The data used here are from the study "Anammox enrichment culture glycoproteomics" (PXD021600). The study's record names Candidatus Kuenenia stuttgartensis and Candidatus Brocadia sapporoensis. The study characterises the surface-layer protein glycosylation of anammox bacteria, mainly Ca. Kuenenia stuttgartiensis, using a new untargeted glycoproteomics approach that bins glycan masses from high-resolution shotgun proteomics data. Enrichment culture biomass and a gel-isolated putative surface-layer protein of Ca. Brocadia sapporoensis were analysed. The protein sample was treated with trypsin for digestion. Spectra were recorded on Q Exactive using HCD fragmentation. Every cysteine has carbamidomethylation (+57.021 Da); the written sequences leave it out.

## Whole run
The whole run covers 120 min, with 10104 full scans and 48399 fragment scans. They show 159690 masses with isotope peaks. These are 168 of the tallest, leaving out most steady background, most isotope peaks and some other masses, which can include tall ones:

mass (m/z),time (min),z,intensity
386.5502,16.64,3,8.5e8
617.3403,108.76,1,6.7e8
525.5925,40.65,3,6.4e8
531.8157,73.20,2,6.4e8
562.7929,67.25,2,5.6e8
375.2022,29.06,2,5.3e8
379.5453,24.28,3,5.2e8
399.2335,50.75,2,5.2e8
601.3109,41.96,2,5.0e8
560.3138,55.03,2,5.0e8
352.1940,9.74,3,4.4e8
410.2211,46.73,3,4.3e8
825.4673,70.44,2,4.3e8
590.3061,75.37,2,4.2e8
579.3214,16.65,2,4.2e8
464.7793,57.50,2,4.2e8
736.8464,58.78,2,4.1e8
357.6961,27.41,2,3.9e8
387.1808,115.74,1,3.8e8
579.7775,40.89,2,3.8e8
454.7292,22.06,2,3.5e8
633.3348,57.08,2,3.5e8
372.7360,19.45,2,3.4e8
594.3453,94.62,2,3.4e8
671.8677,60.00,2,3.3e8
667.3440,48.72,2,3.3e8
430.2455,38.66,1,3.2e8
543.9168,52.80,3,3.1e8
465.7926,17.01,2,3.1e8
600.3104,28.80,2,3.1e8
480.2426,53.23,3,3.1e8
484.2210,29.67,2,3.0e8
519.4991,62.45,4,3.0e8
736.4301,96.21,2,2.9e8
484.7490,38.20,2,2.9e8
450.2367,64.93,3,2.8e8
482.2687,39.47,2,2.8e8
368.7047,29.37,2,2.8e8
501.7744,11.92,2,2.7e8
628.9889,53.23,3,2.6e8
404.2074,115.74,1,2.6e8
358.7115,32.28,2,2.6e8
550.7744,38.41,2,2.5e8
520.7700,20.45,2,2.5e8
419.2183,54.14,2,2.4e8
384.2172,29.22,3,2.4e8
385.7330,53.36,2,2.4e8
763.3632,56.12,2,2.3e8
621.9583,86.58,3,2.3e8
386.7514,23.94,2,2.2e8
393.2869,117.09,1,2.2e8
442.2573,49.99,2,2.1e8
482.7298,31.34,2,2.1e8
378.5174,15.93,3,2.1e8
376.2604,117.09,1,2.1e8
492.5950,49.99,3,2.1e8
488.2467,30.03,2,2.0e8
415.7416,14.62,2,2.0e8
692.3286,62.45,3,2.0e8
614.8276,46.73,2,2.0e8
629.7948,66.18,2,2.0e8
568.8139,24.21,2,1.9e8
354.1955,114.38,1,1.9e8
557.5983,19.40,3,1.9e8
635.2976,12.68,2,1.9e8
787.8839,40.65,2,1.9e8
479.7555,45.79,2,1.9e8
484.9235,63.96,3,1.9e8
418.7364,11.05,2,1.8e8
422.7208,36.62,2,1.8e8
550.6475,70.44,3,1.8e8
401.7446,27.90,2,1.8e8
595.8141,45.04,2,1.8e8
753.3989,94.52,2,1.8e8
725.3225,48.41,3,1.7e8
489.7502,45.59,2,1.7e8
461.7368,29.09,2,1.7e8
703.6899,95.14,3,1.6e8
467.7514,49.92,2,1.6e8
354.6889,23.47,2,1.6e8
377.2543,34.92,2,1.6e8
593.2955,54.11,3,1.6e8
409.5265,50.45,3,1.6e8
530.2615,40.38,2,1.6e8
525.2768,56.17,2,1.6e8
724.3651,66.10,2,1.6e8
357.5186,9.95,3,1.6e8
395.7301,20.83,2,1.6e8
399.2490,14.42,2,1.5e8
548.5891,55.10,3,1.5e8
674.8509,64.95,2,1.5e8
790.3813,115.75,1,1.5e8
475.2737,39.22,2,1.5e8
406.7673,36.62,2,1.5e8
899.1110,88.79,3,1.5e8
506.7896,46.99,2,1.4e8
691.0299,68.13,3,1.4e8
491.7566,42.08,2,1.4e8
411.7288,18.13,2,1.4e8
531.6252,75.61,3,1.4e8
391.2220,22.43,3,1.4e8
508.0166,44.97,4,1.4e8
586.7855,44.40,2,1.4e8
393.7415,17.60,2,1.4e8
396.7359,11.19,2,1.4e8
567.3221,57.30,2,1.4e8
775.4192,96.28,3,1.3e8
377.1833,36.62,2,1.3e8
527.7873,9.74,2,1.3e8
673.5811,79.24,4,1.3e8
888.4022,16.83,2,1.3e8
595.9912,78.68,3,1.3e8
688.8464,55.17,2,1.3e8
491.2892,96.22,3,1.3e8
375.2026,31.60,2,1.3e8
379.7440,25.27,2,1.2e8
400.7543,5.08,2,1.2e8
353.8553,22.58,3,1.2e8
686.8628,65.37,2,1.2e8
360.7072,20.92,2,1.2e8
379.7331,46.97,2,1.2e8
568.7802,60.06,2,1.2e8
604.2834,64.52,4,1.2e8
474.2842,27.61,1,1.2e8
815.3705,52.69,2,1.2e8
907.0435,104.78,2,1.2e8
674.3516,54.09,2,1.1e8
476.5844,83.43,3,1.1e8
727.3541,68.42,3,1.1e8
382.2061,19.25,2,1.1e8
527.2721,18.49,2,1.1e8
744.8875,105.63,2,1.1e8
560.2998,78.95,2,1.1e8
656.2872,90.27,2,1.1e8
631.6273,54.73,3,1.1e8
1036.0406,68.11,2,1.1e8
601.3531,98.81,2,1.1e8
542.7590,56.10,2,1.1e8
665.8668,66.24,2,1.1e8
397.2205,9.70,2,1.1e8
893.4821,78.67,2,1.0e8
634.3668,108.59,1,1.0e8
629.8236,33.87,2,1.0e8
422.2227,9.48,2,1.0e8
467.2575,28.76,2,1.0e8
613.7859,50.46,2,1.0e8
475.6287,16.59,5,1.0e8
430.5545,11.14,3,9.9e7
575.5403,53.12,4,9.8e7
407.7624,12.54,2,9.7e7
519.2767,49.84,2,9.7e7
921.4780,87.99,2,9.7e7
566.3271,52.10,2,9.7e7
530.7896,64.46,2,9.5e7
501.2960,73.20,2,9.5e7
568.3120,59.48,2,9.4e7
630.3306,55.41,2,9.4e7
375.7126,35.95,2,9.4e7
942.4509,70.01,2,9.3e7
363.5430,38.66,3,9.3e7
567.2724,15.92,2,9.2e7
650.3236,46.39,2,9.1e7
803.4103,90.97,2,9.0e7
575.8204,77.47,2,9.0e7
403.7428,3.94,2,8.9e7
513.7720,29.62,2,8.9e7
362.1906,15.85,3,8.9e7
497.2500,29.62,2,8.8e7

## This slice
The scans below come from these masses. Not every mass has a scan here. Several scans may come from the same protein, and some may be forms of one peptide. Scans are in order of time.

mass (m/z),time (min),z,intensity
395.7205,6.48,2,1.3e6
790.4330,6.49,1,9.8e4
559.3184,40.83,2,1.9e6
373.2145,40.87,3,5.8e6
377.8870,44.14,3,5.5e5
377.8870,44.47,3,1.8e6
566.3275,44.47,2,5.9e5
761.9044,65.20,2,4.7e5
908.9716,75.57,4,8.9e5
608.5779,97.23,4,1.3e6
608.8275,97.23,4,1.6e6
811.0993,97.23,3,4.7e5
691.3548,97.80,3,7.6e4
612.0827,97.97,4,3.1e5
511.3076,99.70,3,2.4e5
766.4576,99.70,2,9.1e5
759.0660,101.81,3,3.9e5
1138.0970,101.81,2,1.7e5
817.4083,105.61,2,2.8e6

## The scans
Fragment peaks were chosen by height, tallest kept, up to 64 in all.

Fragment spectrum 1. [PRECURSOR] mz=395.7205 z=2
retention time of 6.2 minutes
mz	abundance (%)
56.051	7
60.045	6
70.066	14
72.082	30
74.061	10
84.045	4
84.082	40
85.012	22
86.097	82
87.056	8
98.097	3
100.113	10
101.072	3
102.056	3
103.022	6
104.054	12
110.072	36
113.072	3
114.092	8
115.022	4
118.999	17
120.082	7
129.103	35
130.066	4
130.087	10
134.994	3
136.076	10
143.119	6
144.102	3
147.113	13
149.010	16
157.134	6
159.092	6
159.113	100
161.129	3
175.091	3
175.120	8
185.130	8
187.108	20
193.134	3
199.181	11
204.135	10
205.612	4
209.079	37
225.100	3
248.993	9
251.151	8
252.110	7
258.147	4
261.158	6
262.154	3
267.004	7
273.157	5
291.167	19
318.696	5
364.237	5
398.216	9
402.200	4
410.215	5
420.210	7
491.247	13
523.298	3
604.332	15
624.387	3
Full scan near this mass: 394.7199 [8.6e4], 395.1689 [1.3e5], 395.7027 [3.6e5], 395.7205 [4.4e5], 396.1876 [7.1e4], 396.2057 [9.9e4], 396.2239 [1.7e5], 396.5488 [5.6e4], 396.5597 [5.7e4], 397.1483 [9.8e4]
Peak identities:
a1 60.045
immonium V 72.082
immonium E-18 84.045
immonium K-17 84.082
immonium L/I 86.097
immonium E 102.056
y1-18 129.103
y1-17 130.087
y1 147.113
int LA-28 157.134
a2 159.113
int LA 185.130
b2 187.108
y2 204.135
y3-18 273.157
y3 291.167
y4-18 402.200
y4 420.210
y5 491.247
y6 604.332
Top candidate: SVLAESGK
ID confidence: 99%
Lower-ranked matches: -

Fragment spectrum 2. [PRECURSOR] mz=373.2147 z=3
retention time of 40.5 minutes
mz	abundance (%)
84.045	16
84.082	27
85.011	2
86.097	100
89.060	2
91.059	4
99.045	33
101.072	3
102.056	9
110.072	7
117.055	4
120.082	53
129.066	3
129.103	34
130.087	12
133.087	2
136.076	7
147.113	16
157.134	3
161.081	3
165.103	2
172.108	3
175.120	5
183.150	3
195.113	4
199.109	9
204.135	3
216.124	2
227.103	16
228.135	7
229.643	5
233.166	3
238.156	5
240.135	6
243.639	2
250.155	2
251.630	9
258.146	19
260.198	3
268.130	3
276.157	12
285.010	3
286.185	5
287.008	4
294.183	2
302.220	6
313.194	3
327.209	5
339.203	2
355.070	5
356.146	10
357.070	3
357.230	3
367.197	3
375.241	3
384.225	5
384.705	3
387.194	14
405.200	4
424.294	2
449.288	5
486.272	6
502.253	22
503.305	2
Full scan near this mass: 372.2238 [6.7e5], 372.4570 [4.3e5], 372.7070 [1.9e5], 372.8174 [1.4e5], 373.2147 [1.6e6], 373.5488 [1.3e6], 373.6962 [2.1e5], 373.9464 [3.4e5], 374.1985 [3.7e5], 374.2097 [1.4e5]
Peak identities:
immonium E-18 84.045
immonium K-17 84.082
immonium L/I 86.097
immonium Q 101.072
immonium E 102.056
immonium F 120.082
y1-18 129.103
y1-17 130.087
y1 147.113
int PE-28 199.109
int PE 227.103
int VQ 228.135
b4-17^2 243.639
y4^2 251.630
y2-18 258.146
y2 276.157
int QIP 339.203
int PEE 356.146
b3-18 357.230
b3 375.241
y3 405.200
y4 502.253
b4 503.305
Top candidate: FKVQIPEEK
ID confidence: 99%
Lower-ranked matches: -

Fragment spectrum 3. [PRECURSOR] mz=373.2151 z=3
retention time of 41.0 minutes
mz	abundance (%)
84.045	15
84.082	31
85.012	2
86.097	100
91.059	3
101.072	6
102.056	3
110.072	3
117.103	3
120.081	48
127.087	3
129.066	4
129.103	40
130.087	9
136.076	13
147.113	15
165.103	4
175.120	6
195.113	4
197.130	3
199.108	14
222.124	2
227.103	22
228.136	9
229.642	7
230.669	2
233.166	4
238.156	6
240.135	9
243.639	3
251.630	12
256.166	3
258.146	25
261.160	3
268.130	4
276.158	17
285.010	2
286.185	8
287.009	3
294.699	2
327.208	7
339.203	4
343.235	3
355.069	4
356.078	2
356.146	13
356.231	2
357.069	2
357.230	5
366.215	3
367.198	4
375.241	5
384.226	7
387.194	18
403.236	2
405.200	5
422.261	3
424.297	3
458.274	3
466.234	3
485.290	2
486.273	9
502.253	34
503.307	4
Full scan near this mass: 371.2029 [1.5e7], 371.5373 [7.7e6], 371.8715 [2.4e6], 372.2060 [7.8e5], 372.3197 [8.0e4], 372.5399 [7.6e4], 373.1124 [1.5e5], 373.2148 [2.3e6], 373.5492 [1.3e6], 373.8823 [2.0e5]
The same precursor as scan 2 and at about the same time. Shared peaks include that scan's b3, y1, y2, y3, y4 and y4^2.
Peak identities:
immonium E-18 84.045
immonium K-17 84.082
immonium L/I 86.097
immonium Q 101.072
immonium E 102.056
immonium F 120.081
y1-18 129.103
y1-17 130.087
y1 147.113
int PE-28 199.108
int PE 227.103
int VQ 228.136
b4-17^2 243.639
y4^2 251.630
y2-18 258.146
y2 276.158
int QIP 339.203
int PEE 356.146
int KVQ 356.231
b3-18 357.230
b3 375.241
y3 405.200
b4-18 485.290
b4-17 486.273
y4 502.253
Top candidate: FKVQIPEEK
ID confidence: 99%
Lower-ranked matches: -

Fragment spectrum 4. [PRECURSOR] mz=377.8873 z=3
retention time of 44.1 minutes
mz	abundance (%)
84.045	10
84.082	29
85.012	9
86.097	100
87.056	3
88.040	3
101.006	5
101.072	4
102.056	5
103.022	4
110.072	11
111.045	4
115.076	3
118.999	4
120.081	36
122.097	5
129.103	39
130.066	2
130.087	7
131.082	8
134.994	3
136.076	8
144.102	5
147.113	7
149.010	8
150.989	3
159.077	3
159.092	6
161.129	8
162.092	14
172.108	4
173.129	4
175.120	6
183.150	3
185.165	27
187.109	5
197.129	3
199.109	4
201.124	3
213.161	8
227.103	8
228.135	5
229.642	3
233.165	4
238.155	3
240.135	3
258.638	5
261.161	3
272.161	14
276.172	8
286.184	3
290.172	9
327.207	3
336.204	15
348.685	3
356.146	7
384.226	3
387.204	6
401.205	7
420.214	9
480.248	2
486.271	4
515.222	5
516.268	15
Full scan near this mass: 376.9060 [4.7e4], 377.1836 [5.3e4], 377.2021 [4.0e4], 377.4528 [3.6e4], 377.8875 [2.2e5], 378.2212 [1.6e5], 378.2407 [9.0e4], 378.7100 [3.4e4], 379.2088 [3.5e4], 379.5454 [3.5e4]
Compared with scan 3, the neutral mass is about 14.02 Da heavier. The peaks in common include that scan's y1. Shifted by that mass, divided by the ion's charge: scan 3's y2 to 290.172, y4 to 516.268, y4^2 to 258.638.
Peak identities:
immonium E-18 84.045
immonium K-17 84.082
immonium L/I 86.097
immonium Q 101.072
immonium E 102.056
immonium F 120.081
y1-18 129.103
y1-17 130.087
y1 147.113
y4^2 258.638
y2-18 272.161
b2 276.172
y2 290.172
y3-18 401.205
b4-17 486.271
y4 516.268
Top candidate: FKVQIPEE(+14.02)K
ID confidence: 90%
Lower-ranked matches: -

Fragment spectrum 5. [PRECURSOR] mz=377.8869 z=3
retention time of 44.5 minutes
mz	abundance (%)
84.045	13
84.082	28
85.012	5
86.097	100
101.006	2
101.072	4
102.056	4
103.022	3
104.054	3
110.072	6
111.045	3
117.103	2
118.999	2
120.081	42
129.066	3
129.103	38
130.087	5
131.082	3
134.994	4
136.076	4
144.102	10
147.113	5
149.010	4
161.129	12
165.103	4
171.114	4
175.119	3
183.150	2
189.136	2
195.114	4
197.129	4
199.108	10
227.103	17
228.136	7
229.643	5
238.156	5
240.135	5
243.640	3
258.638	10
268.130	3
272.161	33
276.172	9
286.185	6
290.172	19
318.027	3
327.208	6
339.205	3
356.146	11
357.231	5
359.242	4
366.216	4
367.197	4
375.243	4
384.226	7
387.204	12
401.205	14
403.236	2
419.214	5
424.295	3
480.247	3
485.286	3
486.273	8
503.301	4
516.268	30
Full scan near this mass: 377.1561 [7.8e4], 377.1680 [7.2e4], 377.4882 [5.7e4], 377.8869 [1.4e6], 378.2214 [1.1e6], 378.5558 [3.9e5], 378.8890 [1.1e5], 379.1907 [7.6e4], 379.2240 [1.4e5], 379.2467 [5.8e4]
Same precursor as scan 4 and at about the same time. Shared peaks include scan 4's b2, y1, y2, y4 and y4^2.
Peak identities:
immonium E-18 84.045
immonium K-17 84.082
immonium L/I 86.097
immonium Q 101.072
immonium E 102.056
immonium F 120.081
y1-18 129.103
y1-17 130.087
y1 147.113
int PE-28 199.108
int PE 227.103
int VQ 228.136
b4-17^2 243.640
y4^2 258.638
y2-18 272.161
b2 276.172
y2 290.172
int QIP 339.205
b3-18 357.231
b3 375.243
y3-18 401.205
y3 419.214
b4-18 485.286
b4-17 486.273
b4 503.301
y4 516.268
Top candidate: FKVQIPEE(+14.02)K
ID confidence: 90%
Lower-ranked matches: -

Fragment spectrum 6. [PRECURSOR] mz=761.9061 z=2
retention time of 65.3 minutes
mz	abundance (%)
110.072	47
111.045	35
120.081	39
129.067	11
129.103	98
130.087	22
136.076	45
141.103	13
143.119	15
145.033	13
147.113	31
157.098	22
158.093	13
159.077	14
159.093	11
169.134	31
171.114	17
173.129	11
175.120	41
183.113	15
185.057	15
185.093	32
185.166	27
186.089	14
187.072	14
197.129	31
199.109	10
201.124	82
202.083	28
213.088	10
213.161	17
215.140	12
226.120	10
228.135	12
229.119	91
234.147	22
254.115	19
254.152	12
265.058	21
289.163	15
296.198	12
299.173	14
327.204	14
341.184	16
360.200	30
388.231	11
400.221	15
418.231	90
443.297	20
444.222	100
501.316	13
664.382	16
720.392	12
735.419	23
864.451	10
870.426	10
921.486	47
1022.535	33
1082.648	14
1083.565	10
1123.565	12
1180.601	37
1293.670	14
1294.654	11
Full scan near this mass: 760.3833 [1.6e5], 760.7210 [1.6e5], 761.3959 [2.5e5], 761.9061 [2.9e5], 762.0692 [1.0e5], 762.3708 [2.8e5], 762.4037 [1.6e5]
Peak identities:
immonium Y 136.076
y1-17 158.093
y1 175.120
a2 201.124
b2 229.119
y2 289.163
int LVN 327.204
y3 388.231
y4 501.316
y5 664.382
y6 735.419
y7 864.451
y8 921.486
y9 1022.535
y10 1123.565
y11 1180.601
y12 1293.670
Top candidate: VELGTTGEAYLVNR via the M+1 peak
ID confidence: 90%
Lower-ranked matches: -

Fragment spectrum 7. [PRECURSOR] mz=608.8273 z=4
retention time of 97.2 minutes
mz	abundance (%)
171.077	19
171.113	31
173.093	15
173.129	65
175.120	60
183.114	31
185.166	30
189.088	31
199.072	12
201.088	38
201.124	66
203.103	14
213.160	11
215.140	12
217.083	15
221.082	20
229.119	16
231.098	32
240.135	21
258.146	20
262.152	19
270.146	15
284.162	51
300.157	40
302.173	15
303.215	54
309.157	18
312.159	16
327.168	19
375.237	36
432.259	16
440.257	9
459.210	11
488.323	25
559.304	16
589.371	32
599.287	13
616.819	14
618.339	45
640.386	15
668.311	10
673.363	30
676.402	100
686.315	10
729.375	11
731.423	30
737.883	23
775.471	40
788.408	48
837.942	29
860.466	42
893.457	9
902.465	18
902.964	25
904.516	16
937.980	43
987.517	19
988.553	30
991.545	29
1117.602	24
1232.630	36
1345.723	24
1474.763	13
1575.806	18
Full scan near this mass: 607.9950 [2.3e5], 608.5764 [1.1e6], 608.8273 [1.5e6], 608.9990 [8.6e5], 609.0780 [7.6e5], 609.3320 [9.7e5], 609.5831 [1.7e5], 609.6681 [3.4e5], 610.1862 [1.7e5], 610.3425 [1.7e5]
Peak identities:
int TS-18 171.077
int VA 171.113
int AE-28 173.093
int VT-28 173.129
y1 175.120
int VT-18 183.114
int IV-28 185.166
int TS 189.088
int AE 201.088
int VT 201.124
int TE-28 203.103
int IV 213.160
int EV 229.119
int TE 231.098
b3-18 240.135
b3 258.146
int TSI-18 284.162
int VAE 300.157
int TSI 302.173
y2 303.215
b4-18 327.168
y3 432.259
b5-18 440.257
int EVTE 459.210
y8^2 559.304
y9^2 616.819
y4 618.339
y10^2 673.363
y11-17^2 729.375
y5 731.423
y11^2 737.883
y12^2 788.408
y13^2 837.942
y6 860.466
y14-18^2 893.457
y14^2 902.465
y14^2 M+1 902.964
y15^2 937.980
y16^2 987.517
y7 988.553
y8 1117.602
y9 1232.630
y10 1345.723
y11 1474.763
y12 1575.806
Top candidate: GVTSIVAEVTELDEKEIWEKR via the M+1 peak
ID confidence: 99%
Lower-ranked matches: -

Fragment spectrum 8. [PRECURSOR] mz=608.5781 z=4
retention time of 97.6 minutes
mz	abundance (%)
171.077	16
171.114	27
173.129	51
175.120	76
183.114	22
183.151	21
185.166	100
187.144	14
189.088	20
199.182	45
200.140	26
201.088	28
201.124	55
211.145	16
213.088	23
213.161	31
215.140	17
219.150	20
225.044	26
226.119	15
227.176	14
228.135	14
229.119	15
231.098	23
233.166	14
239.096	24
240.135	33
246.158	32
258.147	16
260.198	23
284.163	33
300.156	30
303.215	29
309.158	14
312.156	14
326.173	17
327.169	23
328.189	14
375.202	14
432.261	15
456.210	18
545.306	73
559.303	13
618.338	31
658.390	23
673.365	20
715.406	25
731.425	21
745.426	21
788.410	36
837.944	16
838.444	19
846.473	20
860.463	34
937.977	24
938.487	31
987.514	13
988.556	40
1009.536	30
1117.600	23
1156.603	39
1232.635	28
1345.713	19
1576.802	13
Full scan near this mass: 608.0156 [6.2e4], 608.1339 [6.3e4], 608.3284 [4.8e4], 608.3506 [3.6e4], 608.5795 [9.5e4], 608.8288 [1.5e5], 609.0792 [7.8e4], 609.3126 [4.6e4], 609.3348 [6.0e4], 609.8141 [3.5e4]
Peak identities:
y1 175.120
b3-18 240.135
b3 258.147
int VAE 300.156
y2 303.215
b4-18 327.169
y3 432.261
y8^2 559.303
y4 618.338
y10^2 673.365
y5 731.425
y12^2 788.410
y13^2 837.944
y13^2 M+1 838.444
y6 860.463
y15^2 937.977
y15^2 M+1 938.487
y16^2 987.514
y7 988.556
y8 1117.600
y9 1232.635
y10 1345.713
Top candidate: GVTSIVAEVTELDEKEIWEKR
ID confidence: 99%
Lower-ranked matches: -

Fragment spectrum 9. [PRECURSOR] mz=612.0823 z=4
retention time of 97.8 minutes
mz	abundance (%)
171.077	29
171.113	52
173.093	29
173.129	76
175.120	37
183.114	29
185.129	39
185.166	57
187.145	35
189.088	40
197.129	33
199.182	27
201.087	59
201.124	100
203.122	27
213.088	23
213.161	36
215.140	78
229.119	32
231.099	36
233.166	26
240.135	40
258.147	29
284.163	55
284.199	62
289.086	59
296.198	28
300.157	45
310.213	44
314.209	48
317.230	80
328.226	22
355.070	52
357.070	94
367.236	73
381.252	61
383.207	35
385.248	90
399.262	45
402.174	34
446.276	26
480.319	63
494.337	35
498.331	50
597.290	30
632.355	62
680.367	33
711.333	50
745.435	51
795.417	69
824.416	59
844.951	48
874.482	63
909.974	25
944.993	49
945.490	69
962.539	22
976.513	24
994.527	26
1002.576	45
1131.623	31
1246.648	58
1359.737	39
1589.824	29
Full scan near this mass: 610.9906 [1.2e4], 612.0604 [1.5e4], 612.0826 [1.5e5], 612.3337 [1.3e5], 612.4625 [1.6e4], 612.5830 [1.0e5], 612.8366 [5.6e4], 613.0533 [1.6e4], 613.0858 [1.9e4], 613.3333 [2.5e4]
Compared with scan 8, the neutral mass is about 14.02 Da heavier. Shared peaks include scan 8's b3 and y1. Shifted by that mass: scan 8's y2 to 317.230, y3 to 446.276, y4 to 632.355, y5 to 745.435, y6 to 874.482.
Peak identities:
y1 175.120
b3-18 240.135
b3 258.147
int IVA 284.199
int VAE 300.157
y2 317.230
y3 446.276
y4 632.355
y10^2 680.367
y5 745.435
y12^2 795.417
y13^2 844.951
y6 874.482
y15^2 944.993
y15^2 M+1 945.490
y16^2 994.527
y7 1002.576
y8 1131.623
y9 1246.648
y10 1359.737
y12 1589.824
Top candidate: GVTSIVAEVTELDEKEIWEK(+14.02)R
ID confidence: 80%
Lower-ranked matches: GVTSIVAEVTELDEKEIWE(+14.02)KR (5%)
The doubt is over which residue is modified.

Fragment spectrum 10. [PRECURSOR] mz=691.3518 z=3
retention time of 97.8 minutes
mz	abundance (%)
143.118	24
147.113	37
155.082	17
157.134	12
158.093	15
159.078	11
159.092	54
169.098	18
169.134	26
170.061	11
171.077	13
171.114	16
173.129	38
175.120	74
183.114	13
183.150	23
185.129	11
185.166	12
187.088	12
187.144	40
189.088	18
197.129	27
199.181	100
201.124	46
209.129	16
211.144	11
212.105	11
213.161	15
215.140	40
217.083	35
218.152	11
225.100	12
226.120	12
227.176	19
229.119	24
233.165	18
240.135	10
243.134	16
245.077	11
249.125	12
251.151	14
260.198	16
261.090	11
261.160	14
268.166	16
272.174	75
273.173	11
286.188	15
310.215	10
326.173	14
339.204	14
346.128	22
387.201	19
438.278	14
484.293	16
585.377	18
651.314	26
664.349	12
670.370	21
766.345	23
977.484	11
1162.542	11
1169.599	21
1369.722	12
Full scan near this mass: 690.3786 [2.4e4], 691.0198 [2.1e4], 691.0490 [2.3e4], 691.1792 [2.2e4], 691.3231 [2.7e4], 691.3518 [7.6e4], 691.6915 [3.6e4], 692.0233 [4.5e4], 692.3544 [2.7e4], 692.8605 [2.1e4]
Peak identities:
y1 147.113
immonium W 159.092
a2 199.181
b2 227.176
y2 260.198
int SEE 346.128
y4 484.293
y5 670.370
y10 1169.599
y12 1369.722
Top candidate: LISEEMSIDEAALWSHIK
ID confidence: 85%
Lower-ranked matches: -

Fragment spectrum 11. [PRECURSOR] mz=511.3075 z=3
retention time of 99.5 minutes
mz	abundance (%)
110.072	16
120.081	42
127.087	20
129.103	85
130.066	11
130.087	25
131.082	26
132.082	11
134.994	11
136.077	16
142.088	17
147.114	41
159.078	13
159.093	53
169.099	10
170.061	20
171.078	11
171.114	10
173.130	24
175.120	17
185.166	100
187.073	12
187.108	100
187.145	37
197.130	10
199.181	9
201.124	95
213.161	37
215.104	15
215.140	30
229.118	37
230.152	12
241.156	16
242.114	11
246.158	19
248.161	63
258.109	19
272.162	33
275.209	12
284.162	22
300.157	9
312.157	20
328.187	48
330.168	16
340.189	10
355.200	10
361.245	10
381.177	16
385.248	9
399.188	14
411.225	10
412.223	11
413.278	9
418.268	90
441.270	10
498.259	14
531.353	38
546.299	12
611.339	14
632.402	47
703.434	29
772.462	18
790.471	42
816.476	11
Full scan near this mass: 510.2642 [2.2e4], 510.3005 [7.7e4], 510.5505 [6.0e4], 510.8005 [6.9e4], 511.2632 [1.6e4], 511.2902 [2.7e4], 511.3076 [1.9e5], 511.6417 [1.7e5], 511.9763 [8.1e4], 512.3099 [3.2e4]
Peak identities:
y1-18 129.103
y1-17 130.087
int SA-28 131.082
y1 147.114
int SA 159.078
int IG 171.114
a2 185.166
int VD-28 187.108
int IT-28 187.145
int IT-18 197.130
y4-17^2 201.124
b2 213.161
int VD 215.104
int IT 215.140
int DI 229.118
y2-18 230.152
y2 248.161
int LSA 272.162
int DIT-18 312.157
b3 328.187
int DIT 330.168
y3 361.245
int TIGL 385.248
a4 413.278
y4 418.268
b4 441.270
y5 531.353
b6-18 611.339
y6 632.402
y7 703.434
y8-18 772.462
y8 790.471
Top candidate: LVDITSLSATIGLTK
ID confidence: 99%
Lower-ranked matches: -

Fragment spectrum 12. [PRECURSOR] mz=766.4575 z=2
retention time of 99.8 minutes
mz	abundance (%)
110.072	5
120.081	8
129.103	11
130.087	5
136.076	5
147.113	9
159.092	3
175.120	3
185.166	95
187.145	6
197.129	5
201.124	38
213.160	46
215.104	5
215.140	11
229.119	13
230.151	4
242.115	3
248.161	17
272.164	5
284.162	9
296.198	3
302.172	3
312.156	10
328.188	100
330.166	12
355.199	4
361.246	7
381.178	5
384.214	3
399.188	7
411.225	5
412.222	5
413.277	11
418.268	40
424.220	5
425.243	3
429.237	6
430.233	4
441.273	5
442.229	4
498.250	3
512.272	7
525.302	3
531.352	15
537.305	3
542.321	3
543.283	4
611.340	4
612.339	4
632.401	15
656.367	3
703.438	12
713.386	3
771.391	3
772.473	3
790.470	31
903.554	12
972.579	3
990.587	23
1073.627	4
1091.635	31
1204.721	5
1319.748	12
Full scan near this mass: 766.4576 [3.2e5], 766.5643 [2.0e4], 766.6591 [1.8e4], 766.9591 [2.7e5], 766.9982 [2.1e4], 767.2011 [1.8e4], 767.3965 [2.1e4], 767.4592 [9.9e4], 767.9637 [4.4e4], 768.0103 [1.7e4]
Same neutral mass as scan 11, at another charge and at about the same time. The peaks in common include that scan's y1, y2, y3, y4, y5, y6, y7 and y8.
Peak identities:
y1-18 129.103
y1-17 130.087
y1 147.113
a2 185.166
int IT-28 187.145
int IT-18 197.129
int SL 201.124
b2 213.160
int VD 215.104
int IT 215.140
int DI 229.119
y2-18 230.151
y2 248.161
int ITS-18 284.162
int ITS 302.172
int DIT-18 312.156
b3 328.188
int DIT 330.166
y3 361.246
a4 413.277
y4 418.268
int VDIT 429.237
b4 441.273
y5 531.352
b5 542.321
b6-18 611.340
y6 632.401
y7 703.438
y8 790.470
y9 903.554
y10-18 972.579
y10 990.587
y11-18 1073.627
y11 1091.635
y12 1204.721
y13 1319.748
Top candidate: LVDITSLSATIGLTK
ID confidence: 99%
Lower-ranked matches: -

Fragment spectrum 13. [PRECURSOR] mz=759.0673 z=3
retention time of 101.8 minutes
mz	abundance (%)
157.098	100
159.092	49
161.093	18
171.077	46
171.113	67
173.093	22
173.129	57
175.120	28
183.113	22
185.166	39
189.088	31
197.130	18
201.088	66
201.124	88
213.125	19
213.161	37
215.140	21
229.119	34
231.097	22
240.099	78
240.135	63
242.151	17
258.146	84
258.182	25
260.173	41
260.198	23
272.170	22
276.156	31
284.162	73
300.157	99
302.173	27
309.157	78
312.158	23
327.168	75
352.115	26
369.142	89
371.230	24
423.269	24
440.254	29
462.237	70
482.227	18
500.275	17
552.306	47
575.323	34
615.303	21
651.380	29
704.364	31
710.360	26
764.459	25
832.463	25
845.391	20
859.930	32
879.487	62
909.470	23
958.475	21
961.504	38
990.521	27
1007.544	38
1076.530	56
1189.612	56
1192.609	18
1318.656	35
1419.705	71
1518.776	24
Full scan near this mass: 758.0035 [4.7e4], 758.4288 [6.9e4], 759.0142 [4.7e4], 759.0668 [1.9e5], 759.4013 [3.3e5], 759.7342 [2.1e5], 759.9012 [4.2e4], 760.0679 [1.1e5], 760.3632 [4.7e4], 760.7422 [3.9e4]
Against scan 8, this peptide measures about 156.10 Da lighter. Shared peaks include that scan's b3. Shifted by that mass: scan 8's y3 to 276.156 (y2 here), y4 to 462.237 (y3 here), y5 to 575.323 (y4 here), y6 to 704.364 (y5 here), y7 to 832.463 (y6 here).
Peak identities:
b2 157.098
immonium W 159.092
b3-18 240.135
b3 258.146
y2 276.156
int TSI-18 284.162
int VAE 300.157
int TSI 302.173
b4-18 327.168
int KEI 371.230
b5-18 440.254
y3 462.237
int EKEI 500.275
y4 575.323
y5 704.364
y11^2 710.360
y6 832.463
y14^2 859.930
y15^2 909.470
y7 961.504
y8 1076.530
y9 1189.612
y10 1318.656
y11 1419.705
y12 1518.776
Top candidate: GVTSIVAEVTELDEKEIWEK
ID confidence: 99%
Lower-ranked matches: -

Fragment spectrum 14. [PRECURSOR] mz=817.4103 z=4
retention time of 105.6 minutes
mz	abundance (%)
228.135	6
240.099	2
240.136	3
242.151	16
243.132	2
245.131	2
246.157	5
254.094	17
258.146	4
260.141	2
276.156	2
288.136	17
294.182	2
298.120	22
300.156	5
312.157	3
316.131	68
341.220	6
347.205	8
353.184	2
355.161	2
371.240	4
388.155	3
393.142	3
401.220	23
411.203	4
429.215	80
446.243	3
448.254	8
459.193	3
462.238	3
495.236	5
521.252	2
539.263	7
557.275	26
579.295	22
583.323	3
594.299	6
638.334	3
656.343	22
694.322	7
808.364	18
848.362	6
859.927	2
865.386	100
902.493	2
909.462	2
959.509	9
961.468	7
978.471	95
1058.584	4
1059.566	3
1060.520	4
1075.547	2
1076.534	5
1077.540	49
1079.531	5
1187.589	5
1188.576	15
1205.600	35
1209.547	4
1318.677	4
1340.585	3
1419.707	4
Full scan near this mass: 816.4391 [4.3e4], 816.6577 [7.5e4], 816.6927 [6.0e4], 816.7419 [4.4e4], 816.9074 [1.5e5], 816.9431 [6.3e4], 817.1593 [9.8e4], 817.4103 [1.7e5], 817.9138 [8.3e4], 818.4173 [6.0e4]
Peak identities:
y2-18 258.146
y2 276.156
y3 462.238
y14^2 859.927
y15^2 909.462
y8 1076.534
y8 M+1 1077.540
y10 1318.677
y11 1419.707
Top candidate: MNDEEIEKGVTSIVAEVTELDEKEIWEK via the M+3 peak
ID confidence: 85%
Lower-ranked matches: -

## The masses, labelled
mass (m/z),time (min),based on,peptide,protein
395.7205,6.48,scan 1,SVLAESGK,acpP
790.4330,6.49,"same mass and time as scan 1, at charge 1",SVLAESGK,acpP
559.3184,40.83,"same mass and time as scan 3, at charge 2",FKVQIPEEK,acpP
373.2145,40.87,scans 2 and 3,FKVQIPEEK,acpP
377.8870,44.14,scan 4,FKVQIPEE(+14.02)K,acpP
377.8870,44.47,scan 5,FKVQIPEE(+14.02)K,acpP
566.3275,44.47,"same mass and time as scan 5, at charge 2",FKVQIPEE(+14.02)K,acpP
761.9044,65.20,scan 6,VELGTTGEAYLVNR via the M+1 peak,Cache domain-containing protein (Q1Q1D0)
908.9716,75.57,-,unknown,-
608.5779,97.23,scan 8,GVTSIVAEVTELDEKEIWEKR,acpP
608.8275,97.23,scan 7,GVTSIVAEVTELDEKEIWEKR via the M+1 peak,acpP
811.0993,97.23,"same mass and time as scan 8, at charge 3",GVTSIVAEVTELDEKEIWEKR,acpP
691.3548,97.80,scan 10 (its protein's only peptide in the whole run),LISEEMSIDEAALWSHIK,dnaG (rests on one peptide)
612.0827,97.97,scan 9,GVTSIVAEVTELDEKEIWEK(+14.02)R (site uncertain),acpP
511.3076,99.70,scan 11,LVDITSLSATIGLTK,acpP
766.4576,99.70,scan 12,LVDITSLSATIGLTK,acpP
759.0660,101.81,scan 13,GVTSIVAEVTELDEKEIWEK,acpP
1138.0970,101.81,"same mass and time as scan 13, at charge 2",GVTSIVAEVTELDEKEIWEK,acpP
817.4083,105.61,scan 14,MNDEEIEKGVTSIVAEVTELDEKEIWEK via the M+3 peak,acpP

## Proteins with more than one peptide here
- Scans 1, 2, 3, 4, 5, 7, 8, 9, 11, 12, 13 and 14: 6 peptides of Putative acyl carrier protein (acpP, Q1Q2X6, Kuenenia stuttgartiensis). These scans cover residues 1-29 and 55-86 of its 86 residues.